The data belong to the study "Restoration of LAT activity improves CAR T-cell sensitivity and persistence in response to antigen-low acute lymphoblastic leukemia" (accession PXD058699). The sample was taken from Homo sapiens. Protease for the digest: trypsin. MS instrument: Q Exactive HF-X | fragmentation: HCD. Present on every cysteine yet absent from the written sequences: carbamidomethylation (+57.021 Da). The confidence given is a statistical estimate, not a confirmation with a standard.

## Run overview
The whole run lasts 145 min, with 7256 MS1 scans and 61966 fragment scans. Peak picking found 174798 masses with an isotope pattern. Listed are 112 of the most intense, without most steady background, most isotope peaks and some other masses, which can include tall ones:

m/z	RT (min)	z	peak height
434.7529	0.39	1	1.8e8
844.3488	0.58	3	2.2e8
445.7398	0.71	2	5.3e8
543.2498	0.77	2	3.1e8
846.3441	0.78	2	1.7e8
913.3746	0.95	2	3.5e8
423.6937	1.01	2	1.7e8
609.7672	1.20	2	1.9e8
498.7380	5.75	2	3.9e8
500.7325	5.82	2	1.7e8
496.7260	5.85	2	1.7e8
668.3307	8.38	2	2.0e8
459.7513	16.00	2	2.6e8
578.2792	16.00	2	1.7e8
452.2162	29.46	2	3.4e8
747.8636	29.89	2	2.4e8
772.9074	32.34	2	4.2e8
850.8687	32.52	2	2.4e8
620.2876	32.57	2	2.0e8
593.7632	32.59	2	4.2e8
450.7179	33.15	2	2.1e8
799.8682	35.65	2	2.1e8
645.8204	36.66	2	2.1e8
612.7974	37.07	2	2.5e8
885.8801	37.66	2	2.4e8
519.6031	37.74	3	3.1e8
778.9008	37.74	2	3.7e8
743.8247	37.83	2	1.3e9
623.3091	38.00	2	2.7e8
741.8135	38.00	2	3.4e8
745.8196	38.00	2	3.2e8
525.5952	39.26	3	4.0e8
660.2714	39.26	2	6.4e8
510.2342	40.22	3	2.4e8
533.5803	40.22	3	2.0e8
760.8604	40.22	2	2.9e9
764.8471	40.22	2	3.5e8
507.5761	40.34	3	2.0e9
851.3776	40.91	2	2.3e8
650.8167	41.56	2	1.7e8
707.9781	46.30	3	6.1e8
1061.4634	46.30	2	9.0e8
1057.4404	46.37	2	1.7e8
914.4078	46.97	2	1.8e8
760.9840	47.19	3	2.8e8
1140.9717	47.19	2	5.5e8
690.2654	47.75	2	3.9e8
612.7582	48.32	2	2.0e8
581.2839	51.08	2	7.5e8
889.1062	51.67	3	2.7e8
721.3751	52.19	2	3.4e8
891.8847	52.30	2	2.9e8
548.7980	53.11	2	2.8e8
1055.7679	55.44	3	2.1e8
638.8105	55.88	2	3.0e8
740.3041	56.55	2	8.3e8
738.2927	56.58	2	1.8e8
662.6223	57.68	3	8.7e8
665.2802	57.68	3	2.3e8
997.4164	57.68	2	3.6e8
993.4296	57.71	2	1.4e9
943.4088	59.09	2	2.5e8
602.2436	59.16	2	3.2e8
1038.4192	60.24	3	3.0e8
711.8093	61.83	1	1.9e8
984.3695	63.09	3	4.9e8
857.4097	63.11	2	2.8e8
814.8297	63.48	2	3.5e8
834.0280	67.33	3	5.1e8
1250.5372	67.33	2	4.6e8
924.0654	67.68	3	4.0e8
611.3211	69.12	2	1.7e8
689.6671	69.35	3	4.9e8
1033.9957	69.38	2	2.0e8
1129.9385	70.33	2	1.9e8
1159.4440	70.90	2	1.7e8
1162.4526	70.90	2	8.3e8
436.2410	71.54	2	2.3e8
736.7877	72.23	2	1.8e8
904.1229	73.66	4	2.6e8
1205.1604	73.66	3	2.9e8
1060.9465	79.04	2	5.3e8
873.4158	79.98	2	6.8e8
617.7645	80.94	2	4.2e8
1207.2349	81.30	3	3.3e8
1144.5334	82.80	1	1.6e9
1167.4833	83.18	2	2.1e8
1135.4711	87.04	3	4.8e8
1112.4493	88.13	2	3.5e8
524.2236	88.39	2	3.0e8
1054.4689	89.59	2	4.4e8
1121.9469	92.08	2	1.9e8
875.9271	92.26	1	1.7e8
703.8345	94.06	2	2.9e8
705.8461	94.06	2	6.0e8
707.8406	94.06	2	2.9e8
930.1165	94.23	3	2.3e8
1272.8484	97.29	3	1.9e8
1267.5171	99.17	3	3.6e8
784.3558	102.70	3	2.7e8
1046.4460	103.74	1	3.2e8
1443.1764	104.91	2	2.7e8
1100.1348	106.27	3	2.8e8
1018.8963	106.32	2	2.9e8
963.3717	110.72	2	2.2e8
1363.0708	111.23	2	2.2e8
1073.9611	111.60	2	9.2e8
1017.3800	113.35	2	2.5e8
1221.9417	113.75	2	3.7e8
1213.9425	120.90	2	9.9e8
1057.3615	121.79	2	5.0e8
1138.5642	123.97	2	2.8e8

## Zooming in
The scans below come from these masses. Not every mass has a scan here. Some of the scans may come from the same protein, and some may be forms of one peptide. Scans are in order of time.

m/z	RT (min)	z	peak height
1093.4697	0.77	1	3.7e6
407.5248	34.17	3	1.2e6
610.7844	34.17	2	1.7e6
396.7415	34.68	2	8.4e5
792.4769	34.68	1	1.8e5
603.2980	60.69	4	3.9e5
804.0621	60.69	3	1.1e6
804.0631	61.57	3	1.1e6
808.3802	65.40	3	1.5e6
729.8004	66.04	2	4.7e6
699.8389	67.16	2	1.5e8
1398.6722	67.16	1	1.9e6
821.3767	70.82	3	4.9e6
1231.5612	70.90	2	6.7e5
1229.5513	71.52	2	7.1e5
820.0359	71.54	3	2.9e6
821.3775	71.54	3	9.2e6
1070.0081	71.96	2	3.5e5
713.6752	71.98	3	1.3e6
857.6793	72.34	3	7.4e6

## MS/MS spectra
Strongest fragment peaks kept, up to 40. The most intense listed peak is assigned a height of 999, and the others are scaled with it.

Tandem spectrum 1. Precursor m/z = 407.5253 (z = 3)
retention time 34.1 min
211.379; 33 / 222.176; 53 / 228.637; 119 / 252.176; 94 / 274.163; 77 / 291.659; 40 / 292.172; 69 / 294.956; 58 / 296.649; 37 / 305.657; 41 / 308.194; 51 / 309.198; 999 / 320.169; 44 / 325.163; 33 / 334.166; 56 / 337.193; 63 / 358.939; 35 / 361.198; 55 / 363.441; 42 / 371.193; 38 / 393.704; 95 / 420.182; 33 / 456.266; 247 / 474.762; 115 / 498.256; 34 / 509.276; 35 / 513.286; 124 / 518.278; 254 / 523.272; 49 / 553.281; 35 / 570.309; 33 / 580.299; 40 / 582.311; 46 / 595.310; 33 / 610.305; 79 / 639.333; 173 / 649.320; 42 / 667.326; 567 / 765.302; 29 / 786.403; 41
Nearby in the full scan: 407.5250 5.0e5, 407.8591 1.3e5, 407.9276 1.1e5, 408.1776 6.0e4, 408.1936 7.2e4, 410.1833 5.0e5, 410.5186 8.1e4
Match: SSR(+6.02)FS(+79.97)GGFGAR(+6.02)
ID confidence: almost certain, 99%
From: ATP-dependent RNA helicase DDX3X (DDX3X, O00571)
Fragment ions:
309.20	y3
667.33	b7-H3PO4
518.28	y10-H3PO4 2+
456.27	y4
639.33	y7-H3PO4
513.29	y5
228.64	y4 2+
474.76	y9-H3PO4 2+
393.70	y8-H3PO4 2+
252.18	y2
610.31	b6-H3PO4
292.17	y3-NH3
337.19	b3
334.17	b7-H3PO4 2+
320.17	b3-NH3
305.66	b6-H3PO4 2+
786.40	y8-H3PO4
553.28	b5-H3PO4
570.31	y6
765.30	b7

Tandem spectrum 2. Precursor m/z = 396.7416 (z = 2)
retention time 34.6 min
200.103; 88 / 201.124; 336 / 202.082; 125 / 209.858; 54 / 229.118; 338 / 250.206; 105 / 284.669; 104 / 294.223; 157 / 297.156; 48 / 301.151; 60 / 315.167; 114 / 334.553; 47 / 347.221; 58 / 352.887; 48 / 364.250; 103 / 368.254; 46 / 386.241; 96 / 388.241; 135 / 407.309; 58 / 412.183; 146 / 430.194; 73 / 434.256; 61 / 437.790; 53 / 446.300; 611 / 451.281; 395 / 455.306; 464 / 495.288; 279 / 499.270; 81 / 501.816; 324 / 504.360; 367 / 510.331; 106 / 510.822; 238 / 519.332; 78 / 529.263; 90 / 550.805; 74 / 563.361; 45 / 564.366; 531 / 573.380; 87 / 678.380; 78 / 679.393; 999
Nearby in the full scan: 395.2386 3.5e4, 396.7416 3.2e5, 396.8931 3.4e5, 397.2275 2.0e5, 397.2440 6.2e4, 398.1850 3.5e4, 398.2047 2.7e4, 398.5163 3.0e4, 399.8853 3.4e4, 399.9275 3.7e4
Match: LDISNVK(+4.03)
ID confidence: highly likely, 85%
Alternatives: IDISNVK(+4.03) [less likely, 15%]
Leucine and isoleucine cannot be told apart here.
From: ATP-dependent RNA helicase DDX3X (DDX3X, O00571) (or a close relative)
Fragment ions, taking the likeliest candidate:
679.39	y6
564.37	y5
451.28	y4
229.12	b2
201.12	a2
202.08	internal-SN
315.17	internal-ISN
250.21	y2
364.25	y3
430.19	internal-DISN
434.26	y4-NH3
301.15	internal-SNV
347.22	y3-NH3
297.16	internal-ISN-H2O

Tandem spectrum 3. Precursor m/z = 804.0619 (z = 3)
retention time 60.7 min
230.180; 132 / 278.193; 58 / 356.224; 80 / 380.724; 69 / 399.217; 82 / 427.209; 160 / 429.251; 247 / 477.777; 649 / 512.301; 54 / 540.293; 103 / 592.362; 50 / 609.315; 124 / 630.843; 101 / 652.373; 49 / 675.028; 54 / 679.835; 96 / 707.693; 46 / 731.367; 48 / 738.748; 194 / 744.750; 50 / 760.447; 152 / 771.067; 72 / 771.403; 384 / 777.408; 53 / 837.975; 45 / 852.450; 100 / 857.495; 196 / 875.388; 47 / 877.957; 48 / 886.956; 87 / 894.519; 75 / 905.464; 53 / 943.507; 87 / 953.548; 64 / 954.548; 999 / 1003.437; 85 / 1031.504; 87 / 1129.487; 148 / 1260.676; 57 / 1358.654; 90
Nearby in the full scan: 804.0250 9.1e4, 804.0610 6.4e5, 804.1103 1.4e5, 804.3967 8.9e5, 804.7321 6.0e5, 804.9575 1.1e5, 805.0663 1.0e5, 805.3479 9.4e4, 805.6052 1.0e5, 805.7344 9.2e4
Match: FAAHIS(+79.97)PAQGS(+79.97)PK(+4.03)PPPAASPGVR(+6.02)
ID confidence: highly likely, 90%
From: Transcription factor EB (TFEB, P19484)
Fragment ions:
954.55	y10
477.78	y10 2+
771.40	precursor-H3PO4 3+
429.25	y9 2+
857.50	y9
427.21	b4
760.45	y8
1129.49	b11-H3PO4
230.18	internal-PK(+4.03)
609.32	b6-H3PO4
540.29	b5
852.45	y17 2+
679.84	b13-H3PO4 2+
1358.65	b13-H3PO4
886.96	y18-H3PO4 2+
943.51	y19-H3PO4 2+
1003.44	b9
399.22	a4
380.72	y8 2+
512.30	a5
777.41	b8-H3PO4
905.46	b9-H3PO4
875.39	b8

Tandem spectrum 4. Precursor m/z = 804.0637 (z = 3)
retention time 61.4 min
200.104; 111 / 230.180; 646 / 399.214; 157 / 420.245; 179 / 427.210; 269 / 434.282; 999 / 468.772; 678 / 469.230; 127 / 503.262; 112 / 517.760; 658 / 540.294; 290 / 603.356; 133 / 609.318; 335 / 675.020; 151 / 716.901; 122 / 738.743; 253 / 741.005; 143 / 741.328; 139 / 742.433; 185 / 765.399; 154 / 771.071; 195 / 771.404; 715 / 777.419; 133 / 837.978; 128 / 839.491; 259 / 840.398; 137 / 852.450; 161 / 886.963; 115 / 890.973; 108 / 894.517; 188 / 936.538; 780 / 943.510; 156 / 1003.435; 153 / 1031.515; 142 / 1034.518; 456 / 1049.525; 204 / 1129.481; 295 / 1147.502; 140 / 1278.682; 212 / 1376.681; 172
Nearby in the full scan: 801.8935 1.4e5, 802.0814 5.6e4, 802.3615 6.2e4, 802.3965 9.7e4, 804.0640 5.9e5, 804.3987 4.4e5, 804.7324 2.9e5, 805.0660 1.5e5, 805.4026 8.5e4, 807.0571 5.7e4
Same precursor as scan 3. A modification may sit on another residue here, which would move the fragments between the two sites. The peaks in common include that scan's b4, b5, b9 and y17 2+.
Match: FAAHIS(+79.97)PAQGSPK(+4.03)PPPAAS(+79.97)PGVR(+6.02)
ID confidence: highly likely, 90%
From: Transcription factor EB (TFEB, P19484)
Fragment ions:
434.28	y4
936.54	y10-H3PO4
771.40	precursor-H3PO4 3+
468.77	y10-H3PO4 2+
517.76	y10 2+
230.18	internal-PK(+4.03)
1034.52	y10
609.32	b6-H3PO4
1129.48	b11-H2O
540.29	b5
427.21	b4
839.49	y9-H3PO4
1278.68	b13-H3PO4
1049.53	b11-H3PO4
742.43	y8-H3PO4
420.25	y9-H3PO4 2+
1376.68	b13
852.45	y17 2+
399.21	a4
943.51	y19-H3PO4 2+
1003.44	b9
1147.50	b11
840.40	y8
469.23	y9 2+
886.96	y18-H3PO4 2+
200.10	internal-AQ

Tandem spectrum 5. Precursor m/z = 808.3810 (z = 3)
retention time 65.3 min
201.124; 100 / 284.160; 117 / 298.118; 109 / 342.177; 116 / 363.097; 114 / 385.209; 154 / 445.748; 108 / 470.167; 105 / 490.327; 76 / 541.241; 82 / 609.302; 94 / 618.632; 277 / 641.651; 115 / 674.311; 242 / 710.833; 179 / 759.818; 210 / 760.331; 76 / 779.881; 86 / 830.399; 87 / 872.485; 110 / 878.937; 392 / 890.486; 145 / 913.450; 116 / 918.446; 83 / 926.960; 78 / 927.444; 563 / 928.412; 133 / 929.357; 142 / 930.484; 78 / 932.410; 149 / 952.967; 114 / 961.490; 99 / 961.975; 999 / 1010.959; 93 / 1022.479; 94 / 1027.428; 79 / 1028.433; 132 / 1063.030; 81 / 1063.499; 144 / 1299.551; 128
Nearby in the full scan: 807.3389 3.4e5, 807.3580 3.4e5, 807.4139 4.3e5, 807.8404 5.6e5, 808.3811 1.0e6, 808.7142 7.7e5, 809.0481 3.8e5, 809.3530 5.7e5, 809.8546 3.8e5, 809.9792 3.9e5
Match: LSTTPS(+79.97)PTSSLHEDGVEDFR(+6.02)R(+6.02)
ID confidence: highly likely, 90%
From: TOX high mobility group box family member 4 (TOX4, O94842)
Fragment ions:
961.98	y17-H3PO4 2+
878.94	y15 2+
385.21	b4-H2O
890.49	y7
284.16	b3-H2O
913.45	y16-H3PO4 2+
872.49	y7-H2O
445.75	y7 2+
201.12	b2
1010.96	y17 2+
830.40	y14 2+
779.88	y13 2+
1063.03	y19-H3PO4 2+
490.33	y3

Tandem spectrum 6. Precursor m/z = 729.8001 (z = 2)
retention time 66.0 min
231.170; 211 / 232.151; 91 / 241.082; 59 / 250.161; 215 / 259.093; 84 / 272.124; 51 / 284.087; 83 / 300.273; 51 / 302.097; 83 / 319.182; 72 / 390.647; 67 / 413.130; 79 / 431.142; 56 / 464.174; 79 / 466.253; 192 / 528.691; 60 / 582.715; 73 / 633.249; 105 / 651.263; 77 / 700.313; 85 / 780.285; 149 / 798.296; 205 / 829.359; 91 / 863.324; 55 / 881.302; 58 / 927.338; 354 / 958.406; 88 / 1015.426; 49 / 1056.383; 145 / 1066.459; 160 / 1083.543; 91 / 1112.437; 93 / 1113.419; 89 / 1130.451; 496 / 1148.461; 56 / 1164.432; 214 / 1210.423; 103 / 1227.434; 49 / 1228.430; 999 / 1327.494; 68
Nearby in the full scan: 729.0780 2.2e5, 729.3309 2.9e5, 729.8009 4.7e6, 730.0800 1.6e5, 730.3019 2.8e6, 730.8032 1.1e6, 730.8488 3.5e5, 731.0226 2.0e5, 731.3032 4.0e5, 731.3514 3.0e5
Match: R(+6.02)SS(+79.97)FSM(+15.99)EEGDVL
ID confidence: about even, 55%
Alternatives: R(+6.02)S(+79.97)SFSM(+15.99)EEGDVL [about even, 40%]
These differ only in where the modification sits.
From: Transcription factor EB (TFEB, P19484)
Fragment ions, taking the likeliest candidate:
1228.43	b10
1130.45	b10-H3PO4
927.34	b7
250.16	b2
1164.43	b10-CH4SO
231.17	y2
798.30	b6
466.25	b4-H3PO4
780.29	b6-H2O
1056.38	b8
633.25	b5-H2O
1210.42	b10-H2O
232.15	b2-H2O
829.36	b7-H3PO4
958.41	b8-H3PO4
700.31	b6-H3PO4
259.09	internal-EE
302.10	internal-EGD
284.09	internal-EGD-H2O
464.17	b7 2+
651.26	b5
319.18	b3-H3PO4
1327.49	b11
390.65	b6-H2O 2+
528.69	b8 2+
241.08	internal-EE-H2O
431.14	internal-EEGD
272.12	internal-GDV
1015.43	b9-H3PO4

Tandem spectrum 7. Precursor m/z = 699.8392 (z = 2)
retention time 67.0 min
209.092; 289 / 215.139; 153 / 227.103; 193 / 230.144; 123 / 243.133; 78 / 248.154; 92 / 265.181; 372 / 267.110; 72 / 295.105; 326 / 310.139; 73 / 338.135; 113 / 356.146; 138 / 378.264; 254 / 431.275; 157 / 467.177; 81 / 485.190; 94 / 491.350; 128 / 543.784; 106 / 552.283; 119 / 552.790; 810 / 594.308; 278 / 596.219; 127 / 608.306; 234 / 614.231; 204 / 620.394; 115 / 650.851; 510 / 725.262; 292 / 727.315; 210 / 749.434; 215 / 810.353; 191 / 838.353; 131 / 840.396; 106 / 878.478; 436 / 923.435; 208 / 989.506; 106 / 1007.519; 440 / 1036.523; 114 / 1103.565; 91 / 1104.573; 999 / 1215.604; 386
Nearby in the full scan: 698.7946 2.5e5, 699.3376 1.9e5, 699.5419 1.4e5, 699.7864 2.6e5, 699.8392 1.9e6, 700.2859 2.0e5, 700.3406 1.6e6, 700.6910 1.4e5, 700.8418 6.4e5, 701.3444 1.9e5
Match: LT(+79.97)PEEEEILNK(+4.03)
ID confidence: almost certain, 99%
From: Small ribosomal subunit protein eS8 (RPS8, P62241)
Fragment ions:
1104.57	y9
552.79	y9 2+
650.85	precursor-H3PO4 2+
1007.52	y8
878.48	y7
265.18	y2
295.11	b2
209.09	internal-PE-H2O
594.31	y10-H3PO4 2+
378.26	y3
749.43	y6
727.32	internal-PEEEEI
923.44	b8-H3PO4
614.23	internal-PEEEE
227.10	internal-PE
810.35	b7-H3PO4
215.14	internal-EI-CO
356.15	internal-PEE
491.35	y4
620.39	y5
1036.52	b9-H3PO4
338.14	internal-PEE-H2O
543.78	y9-H2O 2+
989.51	y8-H2O
485.19	internal-PEEE
248.15	y2-NH3
243.13	internal-EI
267.11	a2

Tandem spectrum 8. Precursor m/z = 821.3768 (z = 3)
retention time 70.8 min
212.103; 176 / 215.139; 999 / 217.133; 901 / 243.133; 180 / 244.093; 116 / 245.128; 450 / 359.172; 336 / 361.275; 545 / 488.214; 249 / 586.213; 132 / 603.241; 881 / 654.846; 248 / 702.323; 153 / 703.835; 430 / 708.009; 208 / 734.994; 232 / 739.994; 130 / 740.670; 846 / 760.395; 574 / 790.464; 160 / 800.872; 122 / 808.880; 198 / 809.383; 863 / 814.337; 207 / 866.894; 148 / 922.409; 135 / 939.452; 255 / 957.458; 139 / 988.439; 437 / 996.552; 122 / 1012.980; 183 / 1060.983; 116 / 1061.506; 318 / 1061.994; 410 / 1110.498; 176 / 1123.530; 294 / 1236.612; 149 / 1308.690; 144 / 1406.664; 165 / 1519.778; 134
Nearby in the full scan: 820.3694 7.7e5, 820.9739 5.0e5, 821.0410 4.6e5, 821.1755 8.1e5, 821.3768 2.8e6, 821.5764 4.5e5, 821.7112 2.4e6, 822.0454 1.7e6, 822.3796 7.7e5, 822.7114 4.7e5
Match: EIPFNEDPNPNTHS(+79.97)SGPSTPLK(+4.03)
ID confidence: more likely than not, 75%
Alternatives: EIPFNEDPNPNTHSS(+79.97)GPSTPLK(+4.03) [less likely, 5%]
These differ only in where the modification sits.
From: C2 domain-containing protein 5 (C2CD5, Q86YS7), if the peptide is right
Fragment ions, taking the likeliest candidate:
215.14	a2
217.13	internal-PF-CO
603.24	internal-PFNED
809.38	y15 2+
740.67	y20 3+
760.40	y15-H3PO4 2+
361.28	y3
245.13	internal-PF
988.44	y18 2+
703.84	y13 2+
359.17	internal-PFN
1061.51	y20-H3PO4 2+
939.45	y9-H2O
488.21	internal-PFNE
654.85	y13-H3PO4 2+
1012.98	y19-H3PO4 2+
243.13	b2
212.10	internal-PN
1110.50	y20 2+
1406.66	y13
790.46	y8
866.89	y16 2+
1308.69	y13-H3PO4
957.46	y9
922.41	y17-H2O 2+
1519.78	y15-H3PO4
800.87	y15-NH3 2+
244.09	internal-NE

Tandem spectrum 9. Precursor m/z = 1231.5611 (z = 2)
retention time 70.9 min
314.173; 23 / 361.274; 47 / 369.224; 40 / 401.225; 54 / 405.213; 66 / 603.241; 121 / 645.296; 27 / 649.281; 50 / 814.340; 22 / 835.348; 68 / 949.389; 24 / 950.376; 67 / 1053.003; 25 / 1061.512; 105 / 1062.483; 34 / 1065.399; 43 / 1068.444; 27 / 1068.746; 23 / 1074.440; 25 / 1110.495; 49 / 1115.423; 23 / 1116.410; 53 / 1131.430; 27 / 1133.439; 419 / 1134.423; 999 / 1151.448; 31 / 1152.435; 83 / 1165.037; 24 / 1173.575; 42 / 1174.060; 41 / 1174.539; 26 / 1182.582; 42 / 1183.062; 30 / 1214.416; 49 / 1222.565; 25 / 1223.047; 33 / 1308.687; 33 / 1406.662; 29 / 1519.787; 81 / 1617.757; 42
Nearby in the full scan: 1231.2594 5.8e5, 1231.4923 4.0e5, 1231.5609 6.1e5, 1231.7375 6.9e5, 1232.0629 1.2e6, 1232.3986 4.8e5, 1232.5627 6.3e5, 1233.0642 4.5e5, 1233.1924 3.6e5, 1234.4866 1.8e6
Match: EIPFNEDPNPNTHSSGPST(+79.97)PLK(+4.03)
ID confidence: less likely, 25%
Alternatives: EIPFNEDPNPNTHSSGPS(+79.97)TPLK(+4.03) [less likely, 10%]; EIPFNEDPNPNTHSS(+79.97)GPSTPLK(+4.03) [less likely, 10%]; EIPFNEDPNPNTHS(+79.97)SGPSTPLK(+4.03) [less likely, 10%]
These differ only in where the modification sits.
From: C2 domain-containing protein 5 (C2CD5, Q86YS7), if the peptide is right
Fragment ions, taking the likeliest candidate:
1061.51	y20-H3PO4 2+
1519.79	y15-H3PO4
1110.50	y20 2+
361.27	y3
1617.76	y15
1182.58	precursor-H3PO4 2+
1223.05	precursor-NH3 2+
1308.69	y13-H3PO4
1406.66	y13
1222.57	precursor-H2O 2+

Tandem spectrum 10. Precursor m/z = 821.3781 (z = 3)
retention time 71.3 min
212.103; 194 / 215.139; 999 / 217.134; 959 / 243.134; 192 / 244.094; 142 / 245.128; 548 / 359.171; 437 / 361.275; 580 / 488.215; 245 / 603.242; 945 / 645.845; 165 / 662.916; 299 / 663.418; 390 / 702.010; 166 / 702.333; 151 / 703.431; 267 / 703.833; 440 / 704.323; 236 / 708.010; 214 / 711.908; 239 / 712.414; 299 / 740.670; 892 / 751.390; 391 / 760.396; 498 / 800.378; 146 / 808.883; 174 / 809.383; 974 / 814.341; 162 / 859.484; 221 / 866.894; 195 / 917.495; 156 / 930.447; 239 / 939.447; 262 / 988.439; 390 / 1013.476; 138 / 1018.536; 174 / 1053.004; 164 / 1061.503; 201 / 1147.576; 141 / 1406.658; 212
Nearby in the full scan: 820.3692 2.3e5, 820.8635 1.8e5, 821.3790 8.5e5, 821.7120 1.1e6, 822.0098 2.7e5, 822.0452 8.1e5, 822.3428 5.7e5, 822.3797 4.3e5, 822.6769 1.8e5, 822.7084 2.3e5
Match: EIPFNEDPNPNTHSS(+79.97)GPSTPLK(+4.03)
ID confidence: about even, 45%
Alternatives: EIPFNEDPNPNTHS(+79.97)SGPSTPLK(+4.03) [about even, 40%]
These differ only in where the modification sits.
From: C2 domain-containing protein 5 (C2CD5, Q86YS7)
Fragment ions, taking the likeliest candidate:
215.14	a2
809.38	y15 2+
217.13	internal-PF-CO
603.24	internal-PFNED
740.67	y20 3+
361.28	y3
245.13	internal-PF
760.40	y15-H3PO4 2+
703.83	y13 2+
359.17	internal-PFN
988.44	y18 2+
703.43	y7
939.45	y9-H2O
488.22	internal-PFNE
859.48	y9-H3PO4
1406.66	y13
1061.50	y20-H3PO4 2+
866.89	y16 2+
212.10	internal-PN
243.13	b2
800.38	y15-H2O 2+
244.09	internal-NE

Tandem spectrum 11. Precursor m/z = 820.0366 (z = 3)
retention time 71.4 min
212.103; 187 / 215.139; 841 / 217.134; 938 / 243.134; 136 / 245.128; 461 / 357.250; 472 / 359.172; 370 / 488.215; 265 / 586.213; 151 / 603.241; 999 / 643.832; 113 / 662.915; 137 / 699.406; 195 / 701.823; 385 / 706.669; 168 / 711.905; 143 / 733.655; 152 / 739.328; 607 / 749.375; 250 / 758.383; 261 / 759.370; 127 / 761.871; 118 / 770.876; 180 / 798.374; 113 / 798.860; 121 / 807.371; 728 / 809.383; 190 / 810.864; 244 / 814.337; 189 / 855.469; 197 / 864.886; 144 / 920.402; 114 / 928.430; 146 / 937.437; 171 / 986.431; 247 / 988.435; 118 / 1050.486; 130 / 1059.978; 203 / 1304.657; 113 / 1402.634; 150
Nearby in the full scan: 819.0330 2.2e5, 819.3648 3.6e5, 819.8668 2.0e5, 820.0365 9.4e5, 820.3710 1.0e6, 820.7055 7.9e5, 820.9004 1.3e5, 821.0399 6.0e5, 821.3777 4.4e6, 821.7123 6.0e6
Match: EIPFNEDPNPNTHSS(+79.97)GPSTPLK
ID confidence: about even, 45%
Alternatives: EIPFNEDPNPNTHS(+79.97)SGPSTPLK [about even, 40%]
These differ only in where the modification sits.
From: C2 domain-containing protein 5 (C2CD5, Q86YS7)
Fragment ions, taking the likeliest candidate:
603.24	internal-PFNED
217.13	internal-PF-CO
215.14	a2
807.37	y15 2+
739.33	y20 3+
357.25	y3
245.13	internal-PF
701.82	y13 2+
359.17	internal-PFN
488.22	internal-PFNE
758.38	y15-H3PO4 2+
986.43	y18 2+
1059.98	y19 2+
855.47	y9-H3PO4
699.41	y7
212.10	internal-PN
937.44	y18-H3PO4 2+
1402.63	y13
864.89	y16 2+
243.13	b2
798.86	y15-NH3 2+
920.40	y17-H2O 2+
1304.66	y13-H3PO4
798.37	y15-H2O 2+

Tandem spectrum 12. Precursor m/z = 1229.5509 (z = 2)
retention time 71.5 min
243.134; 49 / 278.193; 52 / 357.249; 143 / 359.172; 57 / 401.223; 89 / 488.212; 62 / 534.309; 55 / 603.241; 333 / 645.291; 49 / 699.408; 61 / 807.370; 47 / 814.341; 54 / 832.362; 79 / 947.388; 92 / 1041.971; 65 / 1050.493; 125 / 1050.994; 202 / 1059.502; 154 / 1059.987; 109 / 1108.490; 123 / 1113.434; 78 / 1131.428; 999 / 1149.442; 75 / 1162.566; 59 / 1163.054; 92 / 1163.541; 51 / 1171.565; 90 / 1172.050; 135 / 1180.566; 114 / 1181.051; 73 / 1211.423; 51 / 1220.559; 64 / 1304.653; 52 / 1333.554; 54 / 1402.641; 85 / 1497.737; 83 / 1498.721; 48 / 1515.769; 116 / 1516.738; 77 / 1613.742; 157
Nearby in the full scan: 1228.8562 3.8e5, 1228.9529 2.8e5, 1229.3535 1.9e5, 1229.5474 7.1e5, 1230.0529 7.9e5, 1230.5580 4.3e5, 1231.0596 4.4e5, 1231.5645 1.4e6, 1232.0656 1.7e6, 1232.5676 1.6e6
Match: EIPFNEDPNPNTHSS(+79.97)GPSTPLK
ID confidence: less likely, 25%
Alternatives: EIPFNEDPNPNTHS(+79.97)SGPSTPLK [less likely, 20%]; EIPFNEDPNPNT(+79.97)HSSGPSTPLK [less likely, 10%]
These differ only in where the modification sits.
From: C2 domain-containing protein 5 (C2CD5, Q86YS7), if the peptide is right
Fragment ions, taking the likeliest candidate:
603.24	internal-PFNED
1613.74	y15
1059.50	y20-H3PO4 2+
357.25	y3
1108.49	y20 2+
1515.77	y15-H3PO4
1180.57	precursor-H3PO4 2+
1402.64	y13
1220.56	precursor-H2O 2+
488.21	internal-PFNE
699.41	y7
359.17	internal-PFN
1304.65	y13-H3PO4
243.13	b2
807.37	y15 2+

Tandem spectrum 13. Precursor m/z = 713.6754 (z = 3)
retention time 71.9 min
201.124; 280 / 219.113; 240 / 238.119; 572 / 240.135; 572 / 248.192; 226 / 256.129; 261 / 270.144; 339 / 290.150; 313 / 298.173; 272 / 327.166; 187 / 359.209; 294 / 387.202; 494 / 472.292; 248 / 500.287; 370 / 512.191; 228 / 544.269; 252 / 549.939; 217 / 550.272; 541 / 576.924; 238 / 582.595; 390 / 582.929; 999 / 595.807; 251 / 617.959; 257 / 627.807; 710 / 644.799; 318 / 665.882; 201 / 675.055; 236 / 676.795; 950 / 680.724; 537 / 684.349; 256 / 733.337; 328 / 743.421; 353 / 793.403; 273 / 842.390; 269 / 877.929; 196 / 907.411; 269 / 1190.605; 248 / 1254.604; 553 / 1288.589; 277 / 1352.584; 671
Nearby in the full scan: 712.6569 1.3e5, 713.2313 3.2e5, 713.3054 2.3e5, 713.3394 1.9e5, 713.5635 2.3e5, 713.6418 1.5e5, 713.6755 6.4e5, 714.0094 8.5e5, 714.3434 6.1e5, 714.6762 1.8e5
Match: LSSPAAFLPACNS(+79.97)PSK(+4.03)EM(+15.99)K(+4.03)
ID confidence: highly likely, 90%
From: C2 domain-containing protein 5 (C2CD5, Q86YS7)
Fragment ions:
676.80	y11 2+
627.81	y11-H3PO4 2+
1352.58	y11
238.12	internal-SPA-H2O
240.14	internal-PAA
1254.60	y11-H3PO4
387.20	internal-PAAF
500.29	internal-PAAFL
743.42	y6
270.14	b3-H2O
733.34	y12 2+
644.80	y11-CH4SO 2+
290.15	internal-AAF
201.12	b2
1288.59	y11-CH4SO
793.40	y14-H3PO4 2+
298.17	y2
842.39	y14 2+
256.13	internal-SPA
617.96	y16 3+
684.35	y12-H3PO4 2+
327.17	internal-SPAA

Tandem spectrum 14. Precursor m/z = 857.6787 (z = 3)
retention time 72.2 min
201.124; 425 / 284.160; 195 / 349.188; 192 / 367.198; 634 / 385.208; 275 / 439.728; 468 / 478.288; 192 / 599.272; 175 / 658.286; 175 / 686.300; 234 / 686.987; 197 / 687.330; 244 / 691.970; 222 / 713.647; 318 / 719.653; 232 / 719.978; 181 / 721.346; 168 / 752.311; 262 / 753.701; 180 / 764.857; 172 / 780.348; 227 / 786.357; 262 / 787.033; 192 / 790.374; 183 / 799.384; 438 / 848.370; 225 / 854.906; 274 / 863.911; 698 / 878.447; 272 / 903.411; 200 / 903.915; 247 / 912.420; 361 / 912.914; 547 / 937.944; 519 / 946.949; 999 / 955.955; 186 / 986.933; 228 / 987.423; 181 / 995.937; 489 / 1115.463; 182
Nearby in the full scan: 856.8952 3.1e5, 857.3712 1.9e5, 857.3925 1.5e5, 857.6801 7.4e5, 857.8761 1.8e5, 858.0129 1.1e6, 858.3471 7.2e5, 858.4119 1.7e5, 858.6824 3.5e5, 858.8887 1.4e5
Match: LSTT(+79.97)PS(+79.97)PTSS(+79.97)LHEDGVEDFRR
ID confidence: about even, 55%
Alternatives: LST(+79.97)TPS(+79.97)PTSS(+79.97)LHEDGVEDFRR [less likely, 25%]; LS(+79.97)TTPS(+79.97)PTSS(+79.97)LHEDGVEDFRR [less likely, 5%]
These differ only in where the modification sits.
From: TOX high mobility group box family member 4 (TOX4, O94842)
Fragment ions, taking the likeliest candidate:
863.91	y15-H3PO4 2+
995.94	y17-H3PO4 2+
439.73	y7 2+
201.12	b2
385.21	b4-H3PO4
878.45	y7
284.16	b3-H2O
478.29	y3
764.86	y13-H3PO4 2+
721.35	y12-H3PO4 2+

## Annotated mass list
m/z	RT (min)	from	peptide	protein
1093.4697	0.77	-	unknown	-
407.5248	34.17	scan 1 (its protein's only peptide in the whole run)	SSR(+6.02)FS(+79.97)GGFGAR(+6.02)	DDX3X (rests on one peptide)
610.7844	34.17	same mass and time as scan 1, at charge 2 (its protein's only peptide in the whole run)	SSR(+6.02)FS(+79.97)GGFGAR(+6.02)	DDX3X (rests on one peptide)
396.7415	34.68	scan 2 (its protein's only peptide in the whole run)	LDISNVK(+4.03)	DDX3X (or a close relative) (rests on one peptide)
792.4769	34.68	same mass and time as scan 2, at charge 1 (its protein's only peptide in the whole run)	LDISNVK(+4.03)	DDX3X (or a close relative) (rests on one peptide)
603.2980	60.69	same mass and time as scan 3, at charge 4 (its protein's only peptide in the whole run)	FAAHIS(+79.97)PAQGS(+79.97)PK(+4.03)PPPAASPGVR(+6.02)	TFEB (rests on one peptide)
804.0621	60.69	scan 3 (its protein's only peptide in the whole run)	FAAHIS(+79.97)PAQGS(+79.97)PK(+4.03)PPPAASPGVR(+6.02)	TFEB (rests on one peptide)
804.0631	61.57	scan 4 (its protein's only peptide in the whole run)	FAAHIS(+79.97)PAQGSPK(+4.03)PPPAAS(+79.97)PGVR(+6.02)	TFEB (rests on one peptide)
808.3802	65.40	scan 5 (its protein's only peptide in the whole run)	LSTTPS(+79.97)PTSSLHEDGVEDFR(+6.02)R(+6.02)	TOX4 (rests on one peptide)
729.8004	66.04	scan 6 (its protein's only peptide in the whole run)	R(+6.02)SS(+79.97)FSM(+15.99)EEGDVL (site uncertain)	TFEB (rests on one peptide)
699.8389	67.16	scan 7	LT(+79.97)PEEEEILNK(+4.03)	RPS8
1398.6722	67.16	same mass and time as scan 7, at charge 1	LT(+79.97)PEEEEILNK(+4.03)	RPS8
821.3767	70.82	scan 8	EIPFNEDPNPNTHS(+79.97)SGPSTPLK(+4.03) (uncertain)	C2CD5, if the peptide is right
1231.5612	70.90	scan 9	EIPFNEDPNPNTHSSGPST(+79.97)PLK(+4.03) (only a guess)	C2CD5, if the peptide is right
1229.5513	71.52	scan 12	EIPFNEDPNPNTHSS(+79.97)GPSTPLK (only a guess)	C2CD5, if the peptide is right
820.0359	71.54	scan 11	EIPFNEDPNPNTHSS(+79.97)GPSTPLK (site uncertain)	C2CD5
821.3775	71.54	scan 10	EIPFNEDPNPNTHSS(+79.97)GPSTPLK(+4.03) (site uncertain)	C2CD5
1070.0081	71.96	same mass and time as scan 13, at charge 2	LSSPAAFLPACNS(+79.97)PSK(+4.03)EM(+15.99)K(+4.03)	C2CD5
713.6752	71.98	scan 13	LSSPAAFLPACNS(+79.97)PSK(+4.03)EM(+15.99)K(+4.03)	C2CD5
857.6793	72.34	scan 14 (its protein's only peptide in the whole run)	LSTT(+79.97)PS(+79.97)PTSS(+79.97)LHEDGVEDFRR (site uncertain)	TOX4 (rests on one peptide)

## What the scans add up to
- Scans 1 and 2: 2 peptides of ATP-dependent RNA helicase DDX3X (DDX3X, O00571). These scans cover residues 505-511 and 590-600 of its 662 residues. 1 of the peptides could also come from a close relative.
- Scans 3, 4 and 6: 2 peptides of Transcription factor EB (TFEB, P19484). These scans cover residues 104-126 and 465-476 of its 476 residues.
- Scans 10, 11 and 13: 2 peptides of C2 domain-containing protein 5 (C2CD5, Q86YS7). These scans cover residues 248-288 of its 1000 residues. Scans 8, 9 and 12 may belong here too.